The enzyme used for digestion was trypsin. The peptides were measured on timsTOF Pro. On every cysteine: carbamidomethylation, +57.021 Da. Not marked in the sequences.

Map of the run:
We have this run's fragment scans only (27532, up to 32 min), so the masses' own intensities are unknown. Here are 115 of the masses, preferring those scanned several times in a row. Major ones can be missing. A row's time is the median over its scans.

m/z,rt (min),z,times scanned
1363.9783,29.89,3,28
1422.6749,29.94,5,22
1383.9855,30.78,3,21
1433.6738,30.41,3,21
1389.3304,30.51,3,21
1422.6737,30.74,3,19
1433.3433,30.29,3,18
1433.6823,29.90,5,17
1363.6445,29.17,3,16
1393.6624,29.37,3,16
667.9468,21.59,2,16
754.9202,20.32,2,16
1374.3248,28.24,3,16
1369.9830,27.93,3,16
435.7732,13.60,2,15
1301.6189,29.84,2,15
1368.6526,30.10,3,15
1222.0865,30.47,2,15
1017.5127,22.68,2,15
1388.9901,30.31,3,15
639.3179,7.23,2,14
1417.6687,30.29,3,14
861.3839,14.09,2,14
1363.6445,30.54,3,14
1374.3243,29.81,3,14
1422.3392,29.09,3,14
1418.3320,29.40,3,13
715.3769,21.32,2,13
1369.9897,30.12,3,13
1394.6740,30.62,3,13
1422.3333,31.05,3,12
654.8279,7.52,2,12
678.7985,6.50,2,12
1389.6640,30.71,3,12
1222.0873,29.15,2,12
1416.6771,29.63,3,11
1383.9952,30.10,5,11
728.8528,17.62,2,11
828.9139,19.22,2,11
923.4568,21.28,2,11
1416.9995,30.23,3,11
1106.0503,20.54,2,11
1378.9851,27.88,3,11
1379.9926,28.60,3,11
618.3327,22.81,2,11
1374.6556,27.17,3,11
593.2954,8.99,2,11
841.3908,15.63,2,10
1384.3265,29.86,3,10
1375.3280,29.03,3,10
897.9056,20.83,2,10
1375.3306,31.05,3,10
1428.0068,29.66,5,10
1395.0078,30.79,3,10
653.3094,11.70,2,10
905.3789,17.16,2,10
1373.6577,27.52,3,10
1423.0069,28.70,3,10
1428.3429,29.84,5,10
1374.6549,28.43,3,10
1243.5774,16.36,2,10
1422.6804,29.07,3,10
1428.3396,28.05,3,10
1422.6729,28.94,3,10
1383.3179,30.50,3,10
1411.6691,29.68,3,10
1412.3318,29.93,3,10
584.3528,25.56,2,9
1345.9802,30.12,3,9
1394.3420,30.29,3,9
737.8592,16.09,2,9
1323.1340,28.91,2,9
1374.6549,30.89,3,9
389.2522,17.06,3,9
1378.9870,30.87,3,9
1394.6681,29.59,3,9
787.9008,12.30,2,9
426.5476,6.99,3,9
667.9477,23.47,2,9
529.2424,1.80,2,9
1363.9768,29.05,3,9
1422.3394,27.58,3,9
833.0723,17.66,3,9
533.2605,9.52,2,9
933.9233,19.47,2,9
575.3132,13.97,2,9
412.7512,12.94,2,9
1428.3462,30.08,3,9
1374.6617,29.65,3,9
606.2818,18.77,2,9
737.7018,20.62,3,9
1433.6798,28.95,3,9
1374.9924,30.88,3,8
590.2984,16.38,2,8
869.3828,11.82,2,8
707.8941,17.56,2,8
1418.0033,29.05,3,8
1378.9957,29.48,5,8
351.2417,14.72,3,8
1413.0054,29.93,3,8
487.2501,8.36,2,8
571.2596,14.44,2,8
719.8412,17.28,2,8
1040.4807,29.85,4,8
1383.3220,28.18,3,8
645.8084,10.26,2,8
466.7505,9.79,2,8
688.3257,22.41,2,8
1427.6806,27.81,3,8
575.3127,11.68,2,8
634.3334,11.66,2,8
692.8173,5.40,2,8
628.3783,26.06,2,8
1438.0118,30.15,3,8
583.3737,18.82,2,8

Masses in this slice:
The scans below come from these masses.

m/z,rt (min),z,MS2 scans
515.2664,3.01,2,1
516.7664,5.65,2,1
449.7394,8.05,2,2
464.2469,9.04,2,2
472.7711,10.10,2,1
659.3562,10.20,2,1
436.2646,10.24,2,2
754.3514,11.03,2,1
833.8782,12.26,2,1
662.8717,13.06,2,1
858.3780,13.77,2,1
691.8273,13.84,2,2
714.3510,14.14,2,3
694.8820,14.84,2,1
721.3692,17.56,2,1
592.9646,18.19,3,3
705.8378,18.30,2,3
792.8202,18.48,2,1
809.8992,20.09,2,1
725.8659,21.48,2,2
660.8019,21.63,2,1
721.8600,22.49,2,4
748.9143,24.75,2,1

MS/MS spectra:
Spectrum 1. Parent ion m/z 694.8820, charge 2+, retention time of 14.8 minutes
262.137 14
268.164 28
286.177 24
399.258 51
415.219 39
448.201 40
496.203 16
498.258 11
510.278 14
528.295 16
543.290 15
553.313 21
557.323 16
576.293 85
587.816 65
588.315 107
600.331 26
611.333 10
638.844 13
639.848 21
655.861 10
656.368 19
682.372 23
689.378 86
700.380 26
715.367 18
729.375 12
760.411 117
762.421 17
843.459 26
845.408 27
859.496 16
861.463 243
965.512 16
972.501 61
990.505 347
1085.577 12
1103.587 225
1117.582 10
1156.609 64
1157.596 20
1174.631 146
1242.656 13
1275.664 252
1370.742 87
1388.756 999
Sequence: LTALETALKGEDK (99%)
Peak identities: y2 = 262.137, b3-18 = 268.164, b3 = 286.177, b4 = 399.258, internal-TALE = 415.219, y4 = 448.201, b5 = 528.295, y10-18^2 = 543.290, y5 = 576.293, y11^2 = 587.816, b6-18 = 611.333, b7-18 = 682.372, y6 = 689.378, b7 = 700.380, y7 = 760.411, y8-18 = 843.459, y8 = 861.463, y9-18 = 972.501, y9 = 990.505, y10-18 = 1085.577, y10 = 1103.587, y11-18 = 1156.609, y11-17 = 1157.596, y11 = 1174.631, b12 = 1242.656, y12 = 1275.664, prec = 1388.756

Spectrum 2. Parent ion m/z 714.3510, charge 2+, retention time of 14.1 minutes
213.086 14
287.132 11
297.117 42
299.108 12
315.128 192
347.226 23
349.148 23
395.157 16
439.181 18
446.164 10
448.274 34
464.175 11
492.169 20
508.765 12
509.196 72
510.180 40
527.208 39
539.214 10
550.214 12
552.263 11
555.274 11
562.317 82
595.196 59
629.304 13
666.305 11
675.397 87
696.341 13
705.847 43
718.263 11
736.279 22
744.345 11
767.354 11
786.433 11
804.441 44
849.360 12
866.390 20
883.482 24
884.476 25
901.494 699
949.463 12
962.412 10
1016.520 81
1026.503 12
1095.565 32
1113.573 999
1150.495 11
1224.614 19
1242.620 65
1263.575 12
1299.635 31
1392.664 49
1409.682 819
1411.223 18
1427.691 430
Sequence: QGEPDPELNTSLK (99%)
Peak identities: internal-PD = 213.086, a3 = 287.132, b3-18 = 297.117, b3 = 315.128, y3 = 347.226, b4-17 = 395.157, internal-EPDP = 439.181, y4 = 448.274, y9^2 = 508.765, b5-18 = 509.196, b5-17 = 510.180, b5 = 527.208, internal-PDPEL = 552.263, internal-PELNT = 555.274, y5 = 562.317, internal-PDPELN = 666.305, y6 = 675.397, b7-17 = 736.279, y7-18 = 786.433, y7 = 804.441, b8-17 = 849.360, b8 = 866.390, y8-18 = 883.482, y8 = 901.494, b9-18 = 962.412, y9 = 1016.520, y10-18 = 1095.565, y10 = 1113.573, b11-18 = 1150.495, y11-18 = 1224.614, y11 = 1242.620, b12-18 = 1263.575, y12 = 1299.635, prec = 1427.691

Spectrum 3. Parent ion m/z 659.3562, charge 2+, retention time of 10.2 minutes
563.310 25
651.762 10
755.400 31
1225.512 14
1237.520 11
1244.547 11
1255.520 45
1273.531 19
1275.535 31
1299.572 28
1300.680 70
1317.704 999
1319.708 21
Sequence: REILQDSTVTR (55%); alternatively something unlisted (45%)
Peak identities: y5 = 563.310, b6 = 755.400, prec = 1317.704

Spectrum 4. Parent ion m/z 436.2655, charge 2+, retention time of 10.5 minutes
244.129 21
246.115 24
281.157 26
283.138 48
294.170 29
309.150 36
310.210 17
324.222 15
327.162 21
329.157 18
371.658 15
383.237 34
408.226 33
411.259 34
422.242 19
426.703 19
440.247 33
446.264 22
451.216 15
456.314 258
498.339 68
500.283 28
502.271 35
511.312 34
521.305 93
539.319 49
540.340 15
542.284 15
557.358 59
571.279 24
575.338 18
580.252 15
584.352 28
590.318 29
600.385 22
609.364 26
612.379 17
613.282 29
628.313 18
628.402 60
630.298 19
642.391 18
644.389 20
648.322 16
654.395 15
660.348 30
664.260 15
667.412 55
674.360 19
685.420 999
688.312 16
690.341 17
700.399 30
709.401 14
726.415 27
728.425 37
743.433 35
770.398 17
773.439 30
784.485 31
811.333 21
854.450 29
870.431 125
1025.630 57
Sequence: SVGATPIVK (99%)
Peak identities: b3 = 244.129, internal-PIV = 310.210, internal-GATP = 327.162, internal-TPIV = 411.259, y4 = 456.314, y5-17 = 540.340, y5 = 557.358, y6 = 628.402, y7-18 = 667.412, y7 = 685.420, y8 = 784.485

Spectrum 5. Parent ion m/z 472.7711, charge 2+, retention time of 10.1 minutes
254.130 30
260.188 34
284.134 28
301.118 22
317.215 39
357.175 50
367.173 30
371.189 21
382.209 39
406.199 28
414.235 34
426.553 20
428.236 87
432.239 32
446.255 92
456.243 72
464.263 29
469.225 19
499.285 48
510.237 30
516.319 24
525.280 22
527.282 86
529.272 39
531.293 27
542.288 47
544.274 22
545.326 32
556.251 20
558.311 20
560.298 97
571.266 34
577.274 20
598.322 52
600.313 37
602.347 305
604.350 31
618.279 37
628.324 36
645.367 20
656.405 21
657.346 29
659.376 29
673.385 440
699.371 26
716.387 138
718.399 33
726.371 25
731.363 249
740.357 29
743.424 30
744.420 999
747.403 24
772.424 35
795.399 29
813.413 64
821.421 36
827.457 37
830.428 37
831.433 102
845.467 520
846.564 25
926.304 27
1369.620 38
Sequence: VTAAGVEVAK (99%)
Peak identities: y3 = 317.215, internal-AGVE = 357.175, b5-18 = 382.209, y9-18^2 = 414.235, y4 = 446.255, prec-17^2 = 464.263, b6 = 499.285, y5 = 545.326, y6 = 602.347, b7 = 628.324, y7 = 673.385, y8 = 744.420, y9-18 = 827.457, y9 = 845.467

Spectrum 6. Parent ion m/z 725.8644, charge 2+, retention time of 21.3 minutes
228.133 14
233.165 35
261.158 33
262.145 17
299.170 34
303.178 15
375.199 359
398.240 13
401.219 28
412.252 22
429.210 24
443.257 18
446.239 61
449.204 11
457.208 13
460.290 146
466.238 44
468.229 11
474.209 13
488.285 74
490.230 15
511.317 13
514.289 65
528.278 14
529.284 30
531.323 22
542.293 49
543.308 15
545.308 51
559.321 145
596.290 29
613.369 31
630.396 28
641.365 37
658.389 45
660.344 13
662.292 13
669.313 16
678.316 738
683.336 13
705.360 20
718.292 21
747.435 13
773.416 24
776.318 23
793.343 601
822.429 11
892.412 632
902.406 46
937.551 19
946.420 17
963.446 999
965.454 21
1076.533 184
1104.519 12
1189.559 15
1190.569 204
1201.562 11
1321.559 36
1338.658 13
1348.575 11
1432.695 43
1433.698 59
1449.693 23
Sequence: LFNIAVDPDYQR (99%)
Peak identities: internal-NI = 228.133, a2 = 233.165, b2 = 261.158, internal-NIA = 299.170, y2 = 303.178, b3 = 375.199, internal-NIAV = 398.240, internal-FNIA = 446.239, a4 = 460.290, y3 = 466.238, b4 = 488.285, a5 = 531.323, b5-17 = 542.293, b5 = 559.321, a6 = 630.396, b6-17 = 641.365, b6 = 658.389, y5 = 678.316, b7 = 773.416, y6-17 = 776.318, y6 = 793.343, y7 = 892.412, y8-17 = 946.420, y8 = 963.446, y9 = 1076.533, y10 = 1190.569

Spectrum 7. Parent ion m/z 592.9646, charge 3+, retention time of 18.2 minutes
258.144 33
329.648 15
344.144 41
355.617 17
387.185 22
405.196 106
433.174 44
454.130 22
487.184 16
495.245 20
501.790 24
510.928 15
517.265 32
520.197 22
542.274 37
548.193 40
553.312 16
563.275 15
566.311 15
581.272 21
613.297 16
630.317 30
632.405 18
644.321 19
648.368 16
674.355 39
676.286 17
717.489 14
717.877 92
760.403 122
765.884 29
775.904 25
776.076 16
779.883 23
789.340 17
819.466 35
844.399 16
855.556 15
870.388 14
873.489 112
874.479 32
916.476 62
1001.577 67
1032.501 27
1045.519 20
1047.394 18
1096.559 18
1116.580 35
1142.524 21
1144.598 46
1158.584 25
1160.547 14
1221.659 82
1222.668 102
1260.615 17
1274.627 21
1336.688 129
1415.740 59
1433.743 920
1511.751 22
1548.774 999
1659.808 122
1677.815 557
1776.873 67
Sequence: VEDPDGYKIELIEEK (99%)
Peak identities: y2-18 = 258.144, b3 = 344.144, y3-18 = 387.185, y3 = 405.196, y6 = 760.403, y13-18^2 = 765.884, y7 = 873.489, y8 = 1001.577, y10 = 1221.659, y10 M+1 = 1222.668, y11 = 1336.688, y12-18 = 1415.740, y12 = 1433.743, y13 = 1548.774, y14-18 = 1659.808, y14 = 1677.815, prec = 1776.873

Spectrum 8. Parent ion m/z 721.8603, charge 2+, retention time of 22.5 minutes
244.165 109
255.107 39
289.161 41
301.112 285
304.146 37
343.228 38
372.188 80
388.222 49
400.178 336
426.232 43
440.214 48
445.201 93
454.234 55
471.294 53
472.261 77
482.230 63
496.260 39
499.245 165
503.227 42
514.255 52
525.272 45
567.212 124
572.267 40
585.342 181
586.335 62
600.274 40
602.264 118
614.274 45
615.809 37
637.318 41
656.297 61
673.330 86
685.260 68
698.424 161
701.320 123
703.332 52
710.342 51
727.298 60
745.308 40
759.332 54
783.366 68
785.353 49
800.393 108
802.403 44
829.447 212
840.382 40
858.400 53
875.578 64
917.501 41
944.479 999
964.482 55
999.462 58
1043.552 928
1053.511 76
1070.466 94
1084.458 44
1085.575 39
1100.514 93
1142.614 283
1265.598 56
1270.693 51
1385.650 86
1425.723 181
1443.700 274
Sequence: N[Deamidated]GQVVDMLNGAVPK (95%)
Peak identities: y2 = 244.165, b3 = 301.112, y3 = 343.228, a4 = 372.188, b4 = 400.178, y5 = 471.294, b5-17 = 482.230, b5 = 499.245, y6 = 585.342, b6 = 614.274, y7 = 698.424, b7-18 = 727.298, b7 = 745.308, y8 = 829.447, b8-18 = 840.382, b8 = 858.400, y9 = 944.479, y10 = 1043.552, b11 = 1100.514, y11 = 1142.614, y12 = 1270.693

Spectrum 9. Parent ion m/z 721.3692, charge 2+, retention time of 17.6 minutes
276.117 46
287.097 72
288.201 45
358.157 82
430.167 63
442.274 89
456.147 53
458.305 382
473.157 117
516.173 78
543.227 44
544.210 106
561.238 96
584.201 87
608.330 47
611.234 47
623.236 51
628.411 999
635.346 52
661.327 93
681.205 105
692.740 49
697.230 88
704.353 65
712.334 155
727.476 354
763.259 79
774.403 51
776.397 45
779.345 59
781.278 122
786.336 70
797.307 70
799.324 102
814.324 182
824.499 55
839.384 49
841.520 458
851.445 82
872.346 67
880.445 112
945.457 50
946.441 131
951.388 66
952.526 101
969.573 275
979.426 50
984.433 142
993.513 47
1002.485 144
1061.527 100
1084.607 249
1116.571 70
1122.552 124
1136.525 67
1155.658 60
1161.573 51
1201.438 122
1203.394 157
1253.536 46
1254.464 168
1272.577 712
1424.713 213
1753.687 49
Sequence: GDNADQNVGIAVLR (99%)
Peak identities: b3 = 287.097, y2 = 288.201, y4 = 458.305, b5 = 473.157, y6 = 628.411, y12^2 = 635.346, y7 = 727.476, a8 = 786.336, b8-17 = 797.307, b8 = 814.324, y8-17 = 824.499, y8 = 841.520, y9 = 969.573, b10 = 984.433, y10 = 1084.607, b12-18 = 1136.525

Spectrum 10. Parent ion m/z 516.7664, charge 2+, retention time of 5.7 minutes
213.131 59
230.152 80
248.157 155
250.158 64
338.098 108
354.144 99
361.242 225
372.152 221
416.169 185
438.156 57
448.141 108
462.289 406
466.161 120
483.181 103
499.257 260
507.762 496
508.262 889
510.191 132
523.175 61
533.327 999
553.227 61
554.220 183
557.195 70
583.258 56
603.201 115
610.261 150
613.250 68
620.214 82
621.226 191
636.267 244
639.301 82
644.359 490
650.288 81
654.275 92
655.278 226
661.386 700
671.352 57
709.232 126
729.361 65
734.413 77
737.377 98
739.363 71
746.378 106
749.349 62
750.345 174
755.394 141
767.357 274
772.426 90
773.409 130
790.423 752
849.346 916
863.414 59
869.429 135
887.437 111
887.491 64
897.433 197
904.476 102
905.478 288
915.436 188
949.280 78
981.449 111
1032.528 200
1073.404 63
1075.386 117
Sequence: QNEQATLTK (99%)
Peak identities: y2-18 = 230.152, y2 = 248.157, b3-18 = 354.144, y3 = 361.242, b3 = 372.152, y4 = 462.289, b4-17 = 483.181, prec-18^2 = 507.762, prec-17^2 = 508.262, y5 = 533.327, b5-18 = 553.227, b5-17 = 554.220, y6-17 = 644.359, b6-18 = 654.275, b6-17 = 655.278, y6 = 661.386, b7-18 = 767.357, y7-18 = 772.426, y7-17 = 773.409, y7 = 790.423, y8-17 = 887.437, y8 = 904.476, prec = 1032.528

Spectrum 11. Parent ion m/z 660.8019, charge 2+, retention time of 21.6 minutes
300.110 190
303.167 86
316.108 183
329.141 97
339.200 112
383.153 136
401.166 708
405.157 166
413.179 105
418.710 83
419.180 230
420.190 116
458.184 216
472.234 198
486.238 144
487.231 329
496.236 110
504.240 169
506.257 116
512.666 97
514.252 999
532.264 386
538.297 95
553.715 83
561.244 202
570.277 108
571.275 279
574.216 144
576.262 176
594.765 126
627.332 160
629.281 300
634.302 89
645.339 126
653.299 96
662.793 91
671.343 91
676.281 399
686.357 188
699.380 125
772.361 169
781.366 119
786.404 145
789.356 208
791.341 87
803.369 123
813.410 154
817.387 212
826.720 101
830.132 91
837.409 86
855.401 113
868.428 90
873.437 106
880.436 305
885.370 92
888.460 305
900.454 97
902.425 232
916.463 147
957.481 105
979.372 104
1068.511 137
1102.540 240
Sequence: DTTTIIDGVGEEA (90%)
Peak identities: b4-18 = 401.166, y4 = 405.157, b4 = 419.180, y5 = 504.240, b5-18 = 514.252, b5 = 532.264, y6 = 561.244, b6-18 = 627.332, b6 = 645.339, y7 = 676.281, y8 = 789.356, b8 = 817.387, b9 = 916.463, b11 = 1102.540

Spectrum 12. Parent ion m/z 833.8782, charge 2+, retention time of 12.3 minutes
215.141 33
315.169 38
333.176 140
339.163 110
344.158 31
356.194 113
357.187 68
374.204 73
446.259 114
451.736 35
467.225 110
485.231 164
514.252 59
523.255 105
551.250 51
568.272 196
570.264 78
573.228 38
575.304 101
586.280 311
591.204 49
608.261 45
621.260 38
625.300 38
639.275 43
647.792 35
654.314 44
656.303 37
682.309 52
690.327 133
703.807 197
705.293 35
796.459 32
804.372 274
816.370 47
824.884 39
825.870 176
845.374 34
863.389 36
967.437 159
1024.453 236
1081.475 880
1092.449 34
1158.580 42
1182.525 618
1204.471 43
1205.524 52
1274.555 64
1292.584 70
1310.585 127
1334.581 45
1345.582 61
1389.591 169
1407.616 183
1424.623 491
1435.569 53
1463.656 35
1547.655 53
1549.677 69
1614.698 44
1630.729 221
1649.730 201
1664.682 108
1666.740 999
Sequence: EINQTGGYNDEIEGK (99%)
Peak identities: a2 = 215.141, y3-18 = 315.169, y3 = 333.176, b3-18 = 339.163, internal-NQT = 344.158, internal-INQ = 356.194, y4 = 446.259, b4-18 = 467.225, b4 = 485.231, b5-18 = 568.272, y5 = 575.304, b5 = 586.280, b7-18 = 682.309, y6 = 690.327, y13-18^2 = 703.807, y7 = 804.372, b8-18 = 845.374, b8 = 863.389, y8 = 967.437, y9 = 1024.453, y10 = 1081.475, b10 = 1092.449, y11 = 1182.525, b11-17 = 1204.471, y12-18 = 1292.584, y12 = 1310.585, b12 = 1334.581, y13 = 1424.623, prec = 1666.740

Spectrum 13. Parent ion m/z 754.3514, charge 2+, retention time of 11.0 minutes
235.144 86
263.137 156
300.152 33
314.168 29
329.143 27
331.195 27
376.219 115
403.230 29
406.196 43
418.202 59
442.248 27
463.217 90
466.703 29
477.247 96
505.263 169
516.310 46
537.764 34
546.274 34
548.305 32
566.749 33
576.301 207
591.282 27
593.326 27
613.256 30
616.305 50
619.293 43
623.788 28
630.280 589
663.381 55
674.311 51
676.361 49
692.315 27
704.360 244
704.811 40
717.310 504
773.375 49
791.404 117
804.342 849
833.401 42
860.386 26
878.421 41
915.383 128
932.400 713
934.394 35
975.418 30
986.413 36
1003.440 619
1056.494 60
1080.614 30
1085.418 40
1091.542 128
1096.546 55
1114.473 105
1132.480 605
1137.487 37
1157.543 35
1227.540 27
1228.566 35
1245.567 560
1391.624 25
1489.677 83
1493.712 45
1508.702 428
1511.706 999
Sequence: VYIEAQSSPDNER (99%)
Peak identities: a2 = 235.144, b2 = 263.137, internal-IEA = 314.168, internal-EAQ = 329.143, b3 = 376.219, internal-YIE = 406.196, y3 = 418.202, y8^2 = 466.703, b4 = 505.263, a5 = 548.305, y10^2 = 566.749, b5 = 576.301, y5-17 = 613.256, y5 = 630.280, a6 = 676.361, b6 = 704.360, y12^2 = 704.811, y6 = 717.310, b7-18 = 773.375, y7 = 804.342, b8 = 878.421, y8-17 = 915.383, y8 = 932.400, y9-17 = 986.413, y9 = 1003.440, y10-18 = 1114.473, y10 = 1132.480, y11-18 = 1227.540, y11 = 1245.567

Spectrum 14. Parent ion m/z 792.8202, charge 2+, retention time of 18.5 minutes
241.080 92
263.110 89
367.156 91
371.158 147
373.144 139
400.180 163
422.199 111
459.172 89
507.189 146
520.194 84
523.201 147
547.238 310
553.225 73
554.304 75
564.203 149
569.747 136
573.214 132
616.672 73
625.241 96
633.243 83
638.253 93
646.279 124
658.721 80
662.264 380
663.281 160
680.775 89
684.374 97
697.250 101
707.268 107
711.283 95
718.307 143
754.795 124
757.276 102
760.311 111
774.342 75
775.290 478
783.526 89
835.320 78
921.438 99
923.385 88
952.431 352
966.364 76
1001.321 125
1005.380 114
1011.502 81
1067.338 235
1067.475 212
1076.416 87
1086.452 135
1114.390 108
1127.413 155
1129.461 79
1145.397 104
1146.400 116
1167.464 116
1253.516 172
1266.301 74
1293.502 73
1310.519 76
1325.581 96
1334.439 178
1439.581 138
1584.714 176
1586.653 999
Sequence: SSATAEDMPDASFAGQ (90%)
Peak identities: internal-PDAS = 371.158, b5-18 = 400.180, y4 = 422.199, b6 = 547.238, b7 = 662.264, y8-18 = 774.342, b8-18 = 775.290, y9 = 923.385, b10 = 1005.380, b11 = 1076.416, y11 = 1167.464, b13 = 1310.519

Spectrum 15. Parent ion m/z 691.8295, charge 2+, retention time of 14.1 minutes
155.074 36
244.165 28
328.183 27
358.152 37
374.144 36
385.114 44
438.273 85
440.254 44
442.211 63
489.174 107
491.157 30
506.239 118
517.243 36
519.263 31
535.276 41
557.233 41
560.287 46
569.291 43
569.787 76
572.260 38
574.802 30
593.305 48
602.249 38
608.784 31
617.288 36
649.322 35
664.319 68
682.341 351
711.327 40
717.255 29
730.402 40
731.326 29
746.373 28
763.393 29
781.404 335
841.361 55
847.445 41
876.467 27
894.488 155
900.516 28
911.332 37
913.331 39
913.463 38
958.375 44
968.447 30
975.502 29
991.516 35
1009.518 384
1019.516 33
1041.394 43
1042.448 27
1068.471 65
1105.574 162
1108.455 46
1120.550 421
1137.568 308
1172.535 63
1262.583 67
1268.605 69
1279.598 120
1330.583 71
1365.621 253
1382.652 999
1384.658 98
Sequence: NMQDLVEDYKK (99%)
Peak identities: internal-DLV = 328.183, b3 = 374.144, y3 = 438.273, b4 = 489.174, y4-18 = 535.276, y9-18^2 = 560.287, y9^2 = 569.291, b5 = 602.249, y5-18 = 664.319, y5 = 682.341, y6-18 = 763.393, y6 = 781.404, y7-18 = 876.467, y7 = 894.488, y8-18 = 991.516, y8 = 1009.518, b9 = 1108.455, y9-17 = 1120.550, y9 = 1137.568, y10 = 1268.605, prec = 1382.652

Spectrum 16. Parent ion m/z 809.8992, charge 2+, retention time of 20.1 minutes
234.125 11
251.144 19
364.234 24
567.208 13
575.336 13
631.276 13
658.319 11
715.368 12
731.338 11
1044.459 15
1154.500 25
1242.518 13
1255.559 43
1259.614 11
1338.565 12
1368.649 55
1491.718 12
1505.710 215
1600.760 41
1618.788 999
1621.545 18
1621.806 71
Sequence: IHLTDDSFDTDVLK (90%)
Peak identities: b3 = 364.234, y5 = 575.336, b9 = 1044.459, y10 = 1154.500, b11-18 = 1242.518, y11 = 1255.559, y12 = 1368.649, y13 = 1505.710, prec = 1618.788

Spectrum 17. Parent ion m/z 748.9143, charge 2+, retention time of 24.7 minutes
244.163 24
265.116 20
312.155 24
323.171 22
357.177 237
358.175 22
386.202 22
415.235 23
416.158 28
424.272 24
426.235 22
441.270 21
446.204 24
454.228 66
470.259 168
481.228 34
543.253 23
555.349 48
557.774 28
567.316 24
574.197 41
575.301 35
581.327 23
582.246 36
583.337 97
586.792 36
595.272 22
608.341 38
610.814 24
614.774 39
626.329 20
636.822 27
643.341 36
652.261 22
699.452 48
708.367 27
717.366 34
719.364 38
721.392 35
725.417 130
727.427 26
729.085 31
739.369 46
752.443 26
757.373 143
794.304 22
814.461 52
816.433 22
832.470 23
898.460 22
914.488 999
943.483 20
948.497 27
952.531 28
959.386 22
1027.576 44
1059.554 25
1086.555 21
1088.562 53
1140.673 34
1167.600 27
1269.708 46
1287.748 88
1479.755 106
Sequence: INELLPVIDSLDR (65%); alternatively something unlisted (35%)
Peak identities: b3 = 357.177, y3-17 = 386.202, b4 = 470.259, a5 = 555.349, b5 = 583.337, y8 = 914.488, y9 = 1027.576, y10 = 1140.673, y11 = 1269.708

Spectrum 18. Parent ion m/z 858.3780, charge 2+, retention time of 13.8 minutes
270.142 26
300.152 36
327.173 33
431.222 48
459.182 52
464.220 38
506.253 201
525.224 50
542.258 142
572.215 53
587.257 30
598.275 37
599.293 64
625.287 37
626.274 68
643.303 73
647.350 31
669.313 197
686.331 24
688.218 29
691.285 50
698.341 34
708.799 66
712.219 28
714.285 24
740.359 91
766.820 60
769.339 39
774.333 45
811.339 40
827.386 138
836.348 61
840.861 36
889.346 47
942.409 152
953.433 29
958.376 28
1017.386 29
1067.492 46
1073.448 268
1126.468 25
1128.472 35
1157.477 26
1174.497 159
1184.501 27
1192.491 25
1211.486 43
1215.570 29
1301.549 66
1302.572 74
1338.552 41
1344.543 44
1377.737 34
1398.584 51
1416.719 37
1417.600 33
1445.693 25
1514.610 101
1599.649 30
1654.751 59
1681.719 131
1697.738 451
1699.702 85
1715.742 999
Sequence: ALDNQTMDSAYETTR (99%)
Peak identities: b3 = 300.152, internal-DNQT = 459.182, y4 = 506.253, b5-17 = 525.224, b5 = 542.258, b6-18 = 625.287, b6-17 = 626.274, b6 = 643.303, y5 = 669.313, y12^2 = 708.799, y6 = 740.359, b7 = 774.333, y7 = 827.386, y8 = 942.409, b9-18 = 958.376, y9 = 1073.448, y10-17 = 1157.477, y10 = 1174.497, b11-18 = 1192.491, y11 = 1302.572, y12-18 = 1398.584, y13-17 = 1514.610, prec = 1715.742

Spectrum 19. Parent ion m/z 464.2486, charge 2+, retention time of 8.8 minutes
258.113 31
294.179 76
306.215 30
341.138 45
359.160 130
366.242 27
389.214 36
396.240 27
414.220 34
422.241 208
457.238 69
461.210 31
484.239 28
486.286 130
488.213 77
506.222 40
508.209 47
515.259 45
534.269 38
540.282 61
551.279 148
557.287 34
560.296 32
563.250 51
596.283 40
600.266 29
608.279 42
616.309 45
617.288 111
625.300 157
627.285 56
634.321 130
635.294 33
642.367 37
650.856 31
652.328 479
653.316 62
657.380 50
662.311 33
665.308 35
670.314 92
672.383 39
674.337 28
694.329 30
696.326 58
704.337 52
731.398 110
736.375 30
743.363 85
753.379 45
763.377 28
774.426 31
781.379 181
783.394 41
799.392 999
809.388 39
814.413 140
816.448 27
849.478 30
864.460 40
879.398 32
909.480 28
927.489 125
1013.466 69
Sequence: KFTEGAFK (99%)
Peak identities: y2 = 294.179, y4 = 422.241, y5 = 551.279, b6-18 = 616.309, b6-17 = 617.288, b6 = 634.321, y6-17 = 635.294, y6 = 652.328, b7-18 = 763.377, b7 = 781.379, y7 = 799.392, prec = 927.489

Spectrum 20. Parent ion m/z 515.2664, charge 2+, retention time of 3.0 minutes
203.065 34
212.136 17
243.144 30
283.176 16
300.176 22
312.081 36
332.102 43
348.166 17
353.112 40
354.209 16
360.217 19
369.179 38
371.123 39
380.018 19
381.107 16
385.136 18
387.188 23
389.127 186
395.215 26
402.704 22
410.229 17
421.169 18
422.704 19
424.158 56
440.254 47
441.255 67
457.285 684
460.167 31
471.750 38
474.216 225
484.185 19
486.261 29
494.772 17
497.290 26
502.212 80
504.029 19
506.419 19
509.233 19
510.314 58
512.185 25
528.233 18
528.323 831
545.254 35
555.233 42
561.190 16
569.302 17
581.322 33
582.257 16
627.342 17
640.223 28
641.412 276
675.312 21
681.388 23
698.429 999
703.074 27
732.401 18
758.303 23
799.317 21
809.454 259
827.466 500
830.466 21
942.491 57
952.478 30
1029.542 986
Sequence: SDEGLAPGKR (99%)
Peak identities: b2 = 203.065, internal-PGK = 283.176, b3 = 332.102, internal-APGK = 354.209, b4-18 = 371.123, b4 = 389.127, y4-17 = 440.254, y4 = 457.285, y9^2 = 471.750, a5 = 474.216, b5 = 502.212, y5 = 528.323, b6-18 = 555.233, y6 = 641.412, y7 = 698.429, y8-18 = 809.454, y8 = 827.466, y9 = 942.491

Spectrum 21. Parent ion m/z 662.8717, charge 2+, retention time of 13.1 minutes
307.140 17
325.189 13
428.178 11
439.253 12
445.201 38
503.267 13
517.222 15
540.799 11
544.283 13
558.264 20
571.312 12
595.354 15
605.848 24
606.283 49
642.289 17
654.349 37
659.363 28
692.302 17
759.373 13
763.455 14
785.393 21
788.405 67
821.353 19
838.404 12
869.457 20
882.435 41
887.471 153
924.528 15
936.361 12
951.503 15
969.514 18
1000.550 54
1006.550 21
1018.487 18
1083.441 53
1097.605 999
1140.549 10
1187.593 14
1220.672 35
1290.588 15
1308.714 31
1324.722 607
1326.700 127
Sequence: NLPLVERPVCK (99%)
Peak identities: y2 = 307.140, b3 = 325.189, internal-PLVE = 439.253, y4 = 503.267, y9-17^2 = 540.799, internal-PLVER = 595.354, y10^2 = 605.848, prec-17^2 = 654.349, y5 = 659.363, y6 = 788.405, y7-18 = 869.457, y7 = 887.471, y8 = 1000.550, y9 = 1097.605

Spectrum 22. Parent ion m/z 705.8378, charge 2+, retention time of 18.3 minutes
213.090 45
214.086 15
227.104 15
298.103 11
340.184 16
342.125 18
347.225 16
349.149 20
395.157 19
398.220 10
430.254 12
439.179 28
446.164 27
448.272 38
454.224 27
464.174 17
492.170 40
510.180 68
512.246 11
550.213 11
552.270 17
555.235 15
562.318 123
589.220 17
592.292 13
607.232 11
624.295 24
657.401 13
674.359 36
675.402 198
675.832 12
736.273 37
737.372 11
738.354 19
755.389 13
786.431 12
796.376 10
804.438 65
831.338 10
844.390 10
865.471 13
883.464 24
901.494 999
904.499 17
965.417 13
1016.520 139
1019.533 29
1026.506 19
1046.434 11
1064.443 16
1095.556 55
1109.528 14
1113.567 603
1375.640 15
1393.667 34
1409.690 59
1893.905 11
Relative to scan 2, the neutral mass is about 17.03 Da lighter. The peaks in common include scan 2's y3, y4, y5, y6, y7, y8, y9 and y10. Shifted by that mass: scan 2's b3 to 298.103, b5 to 510.180.
Sequence: [Gln->pyro-Glu]-QGEPDPELNTSLK (99%)
Peak identities: b3 = 298.103, internal-PEL = 340.184, internal-EPD = 342.125, y3 = 347.225, b4 = 395.157, internal-EPDP = 439.179, y4 = 448.272, internal-PELN = 454.224, b5-18 = 492.170, b5 = 510.180, y5 = 562.318, b6-18 = 589.220, b6 = 607.232, y6-18 = 657.401, y6 = 675.402, b7 = 736.273, y7-18 = 786.431, y7 = 804.438, b8-18 = 831.338, y8 = 901.494, y9 = 1016.520, b10-18 = 1046.434, b10 = 1064.443, y10-18 = 1095.556, y10 = 1113.567

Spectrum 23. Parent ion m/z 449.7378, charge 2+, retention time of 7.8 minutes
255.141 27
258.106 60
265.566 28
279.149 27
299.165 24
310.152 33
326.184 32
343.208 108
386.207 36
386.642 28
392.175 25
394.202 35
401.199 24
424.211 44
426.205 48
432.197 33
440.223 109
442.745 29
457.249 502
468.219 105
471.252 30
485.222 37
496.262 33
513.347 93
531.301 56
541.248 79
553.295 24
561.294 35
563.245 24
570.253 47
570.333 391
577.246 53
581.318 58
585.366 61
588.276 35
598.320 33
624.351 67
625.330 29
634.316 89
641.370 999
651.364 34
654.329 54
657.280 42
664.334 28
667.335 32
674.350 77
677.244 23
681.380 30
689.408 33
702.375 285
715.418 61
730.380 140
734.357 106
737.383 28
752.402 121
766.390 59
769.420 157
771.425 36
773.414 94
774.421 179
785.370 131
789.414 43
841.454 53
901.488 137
Sequence: EQAINAPR (99%)
Peak identities: y2-17 = 255.141, b2 = 258.106, y3-17 = 326.184, y3 = 343.208, b4-18 = 424.211, y4-17 = 440.223, y4 = 457.249, y5 = 570.333, y6-17 = 624.351, y6 = 641.370, y7-17 = 752.402, y7 = 769.420

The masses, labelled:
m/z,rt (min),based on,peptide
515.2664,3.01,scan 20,SDEGLAPGKR
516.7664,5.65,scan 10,QNEQATLTK
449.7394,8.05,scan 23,EQAINAPR
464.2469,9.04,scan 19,KFTEGAFK
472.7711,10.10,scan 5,VTAAGVEVAK
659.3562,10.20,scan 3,REILQDSTVTR (uncertain)
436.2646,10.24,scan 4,SVGATPIVK
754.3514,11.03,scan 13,VYIEAQSSPDNER
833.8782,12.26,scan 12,EINQTGGYNDEIEGK
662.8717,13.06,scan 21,NLPLVERPVCK
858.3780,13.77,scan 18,ALDNQTMDSAYETTR
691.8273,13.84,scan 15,NMQDLVEDYKK
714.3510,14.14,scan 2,QGEPDPELNTSLK
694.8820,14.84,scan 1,LTALETALKGEDK
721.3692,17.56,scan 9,GDNADQNVGIAVLR
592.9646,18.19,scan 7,VEDPDGYKIELIEEK
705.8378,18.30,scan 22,[Gln->pyro-Glu]-QGEPDPELNTSLK
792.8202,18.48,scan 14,SSATAEDMPDASFAGQ
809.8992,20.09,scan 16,IHLTDDSFDTDVLK
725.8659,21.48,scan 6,LFNIAVDPDYQR
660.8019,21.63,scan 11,DTTTIIDGVGEEA
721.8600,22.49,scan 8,N[Deamidated]GQVVDMLNGAVPK
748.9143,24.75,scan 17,INELLPVIDSLDR (uncertain)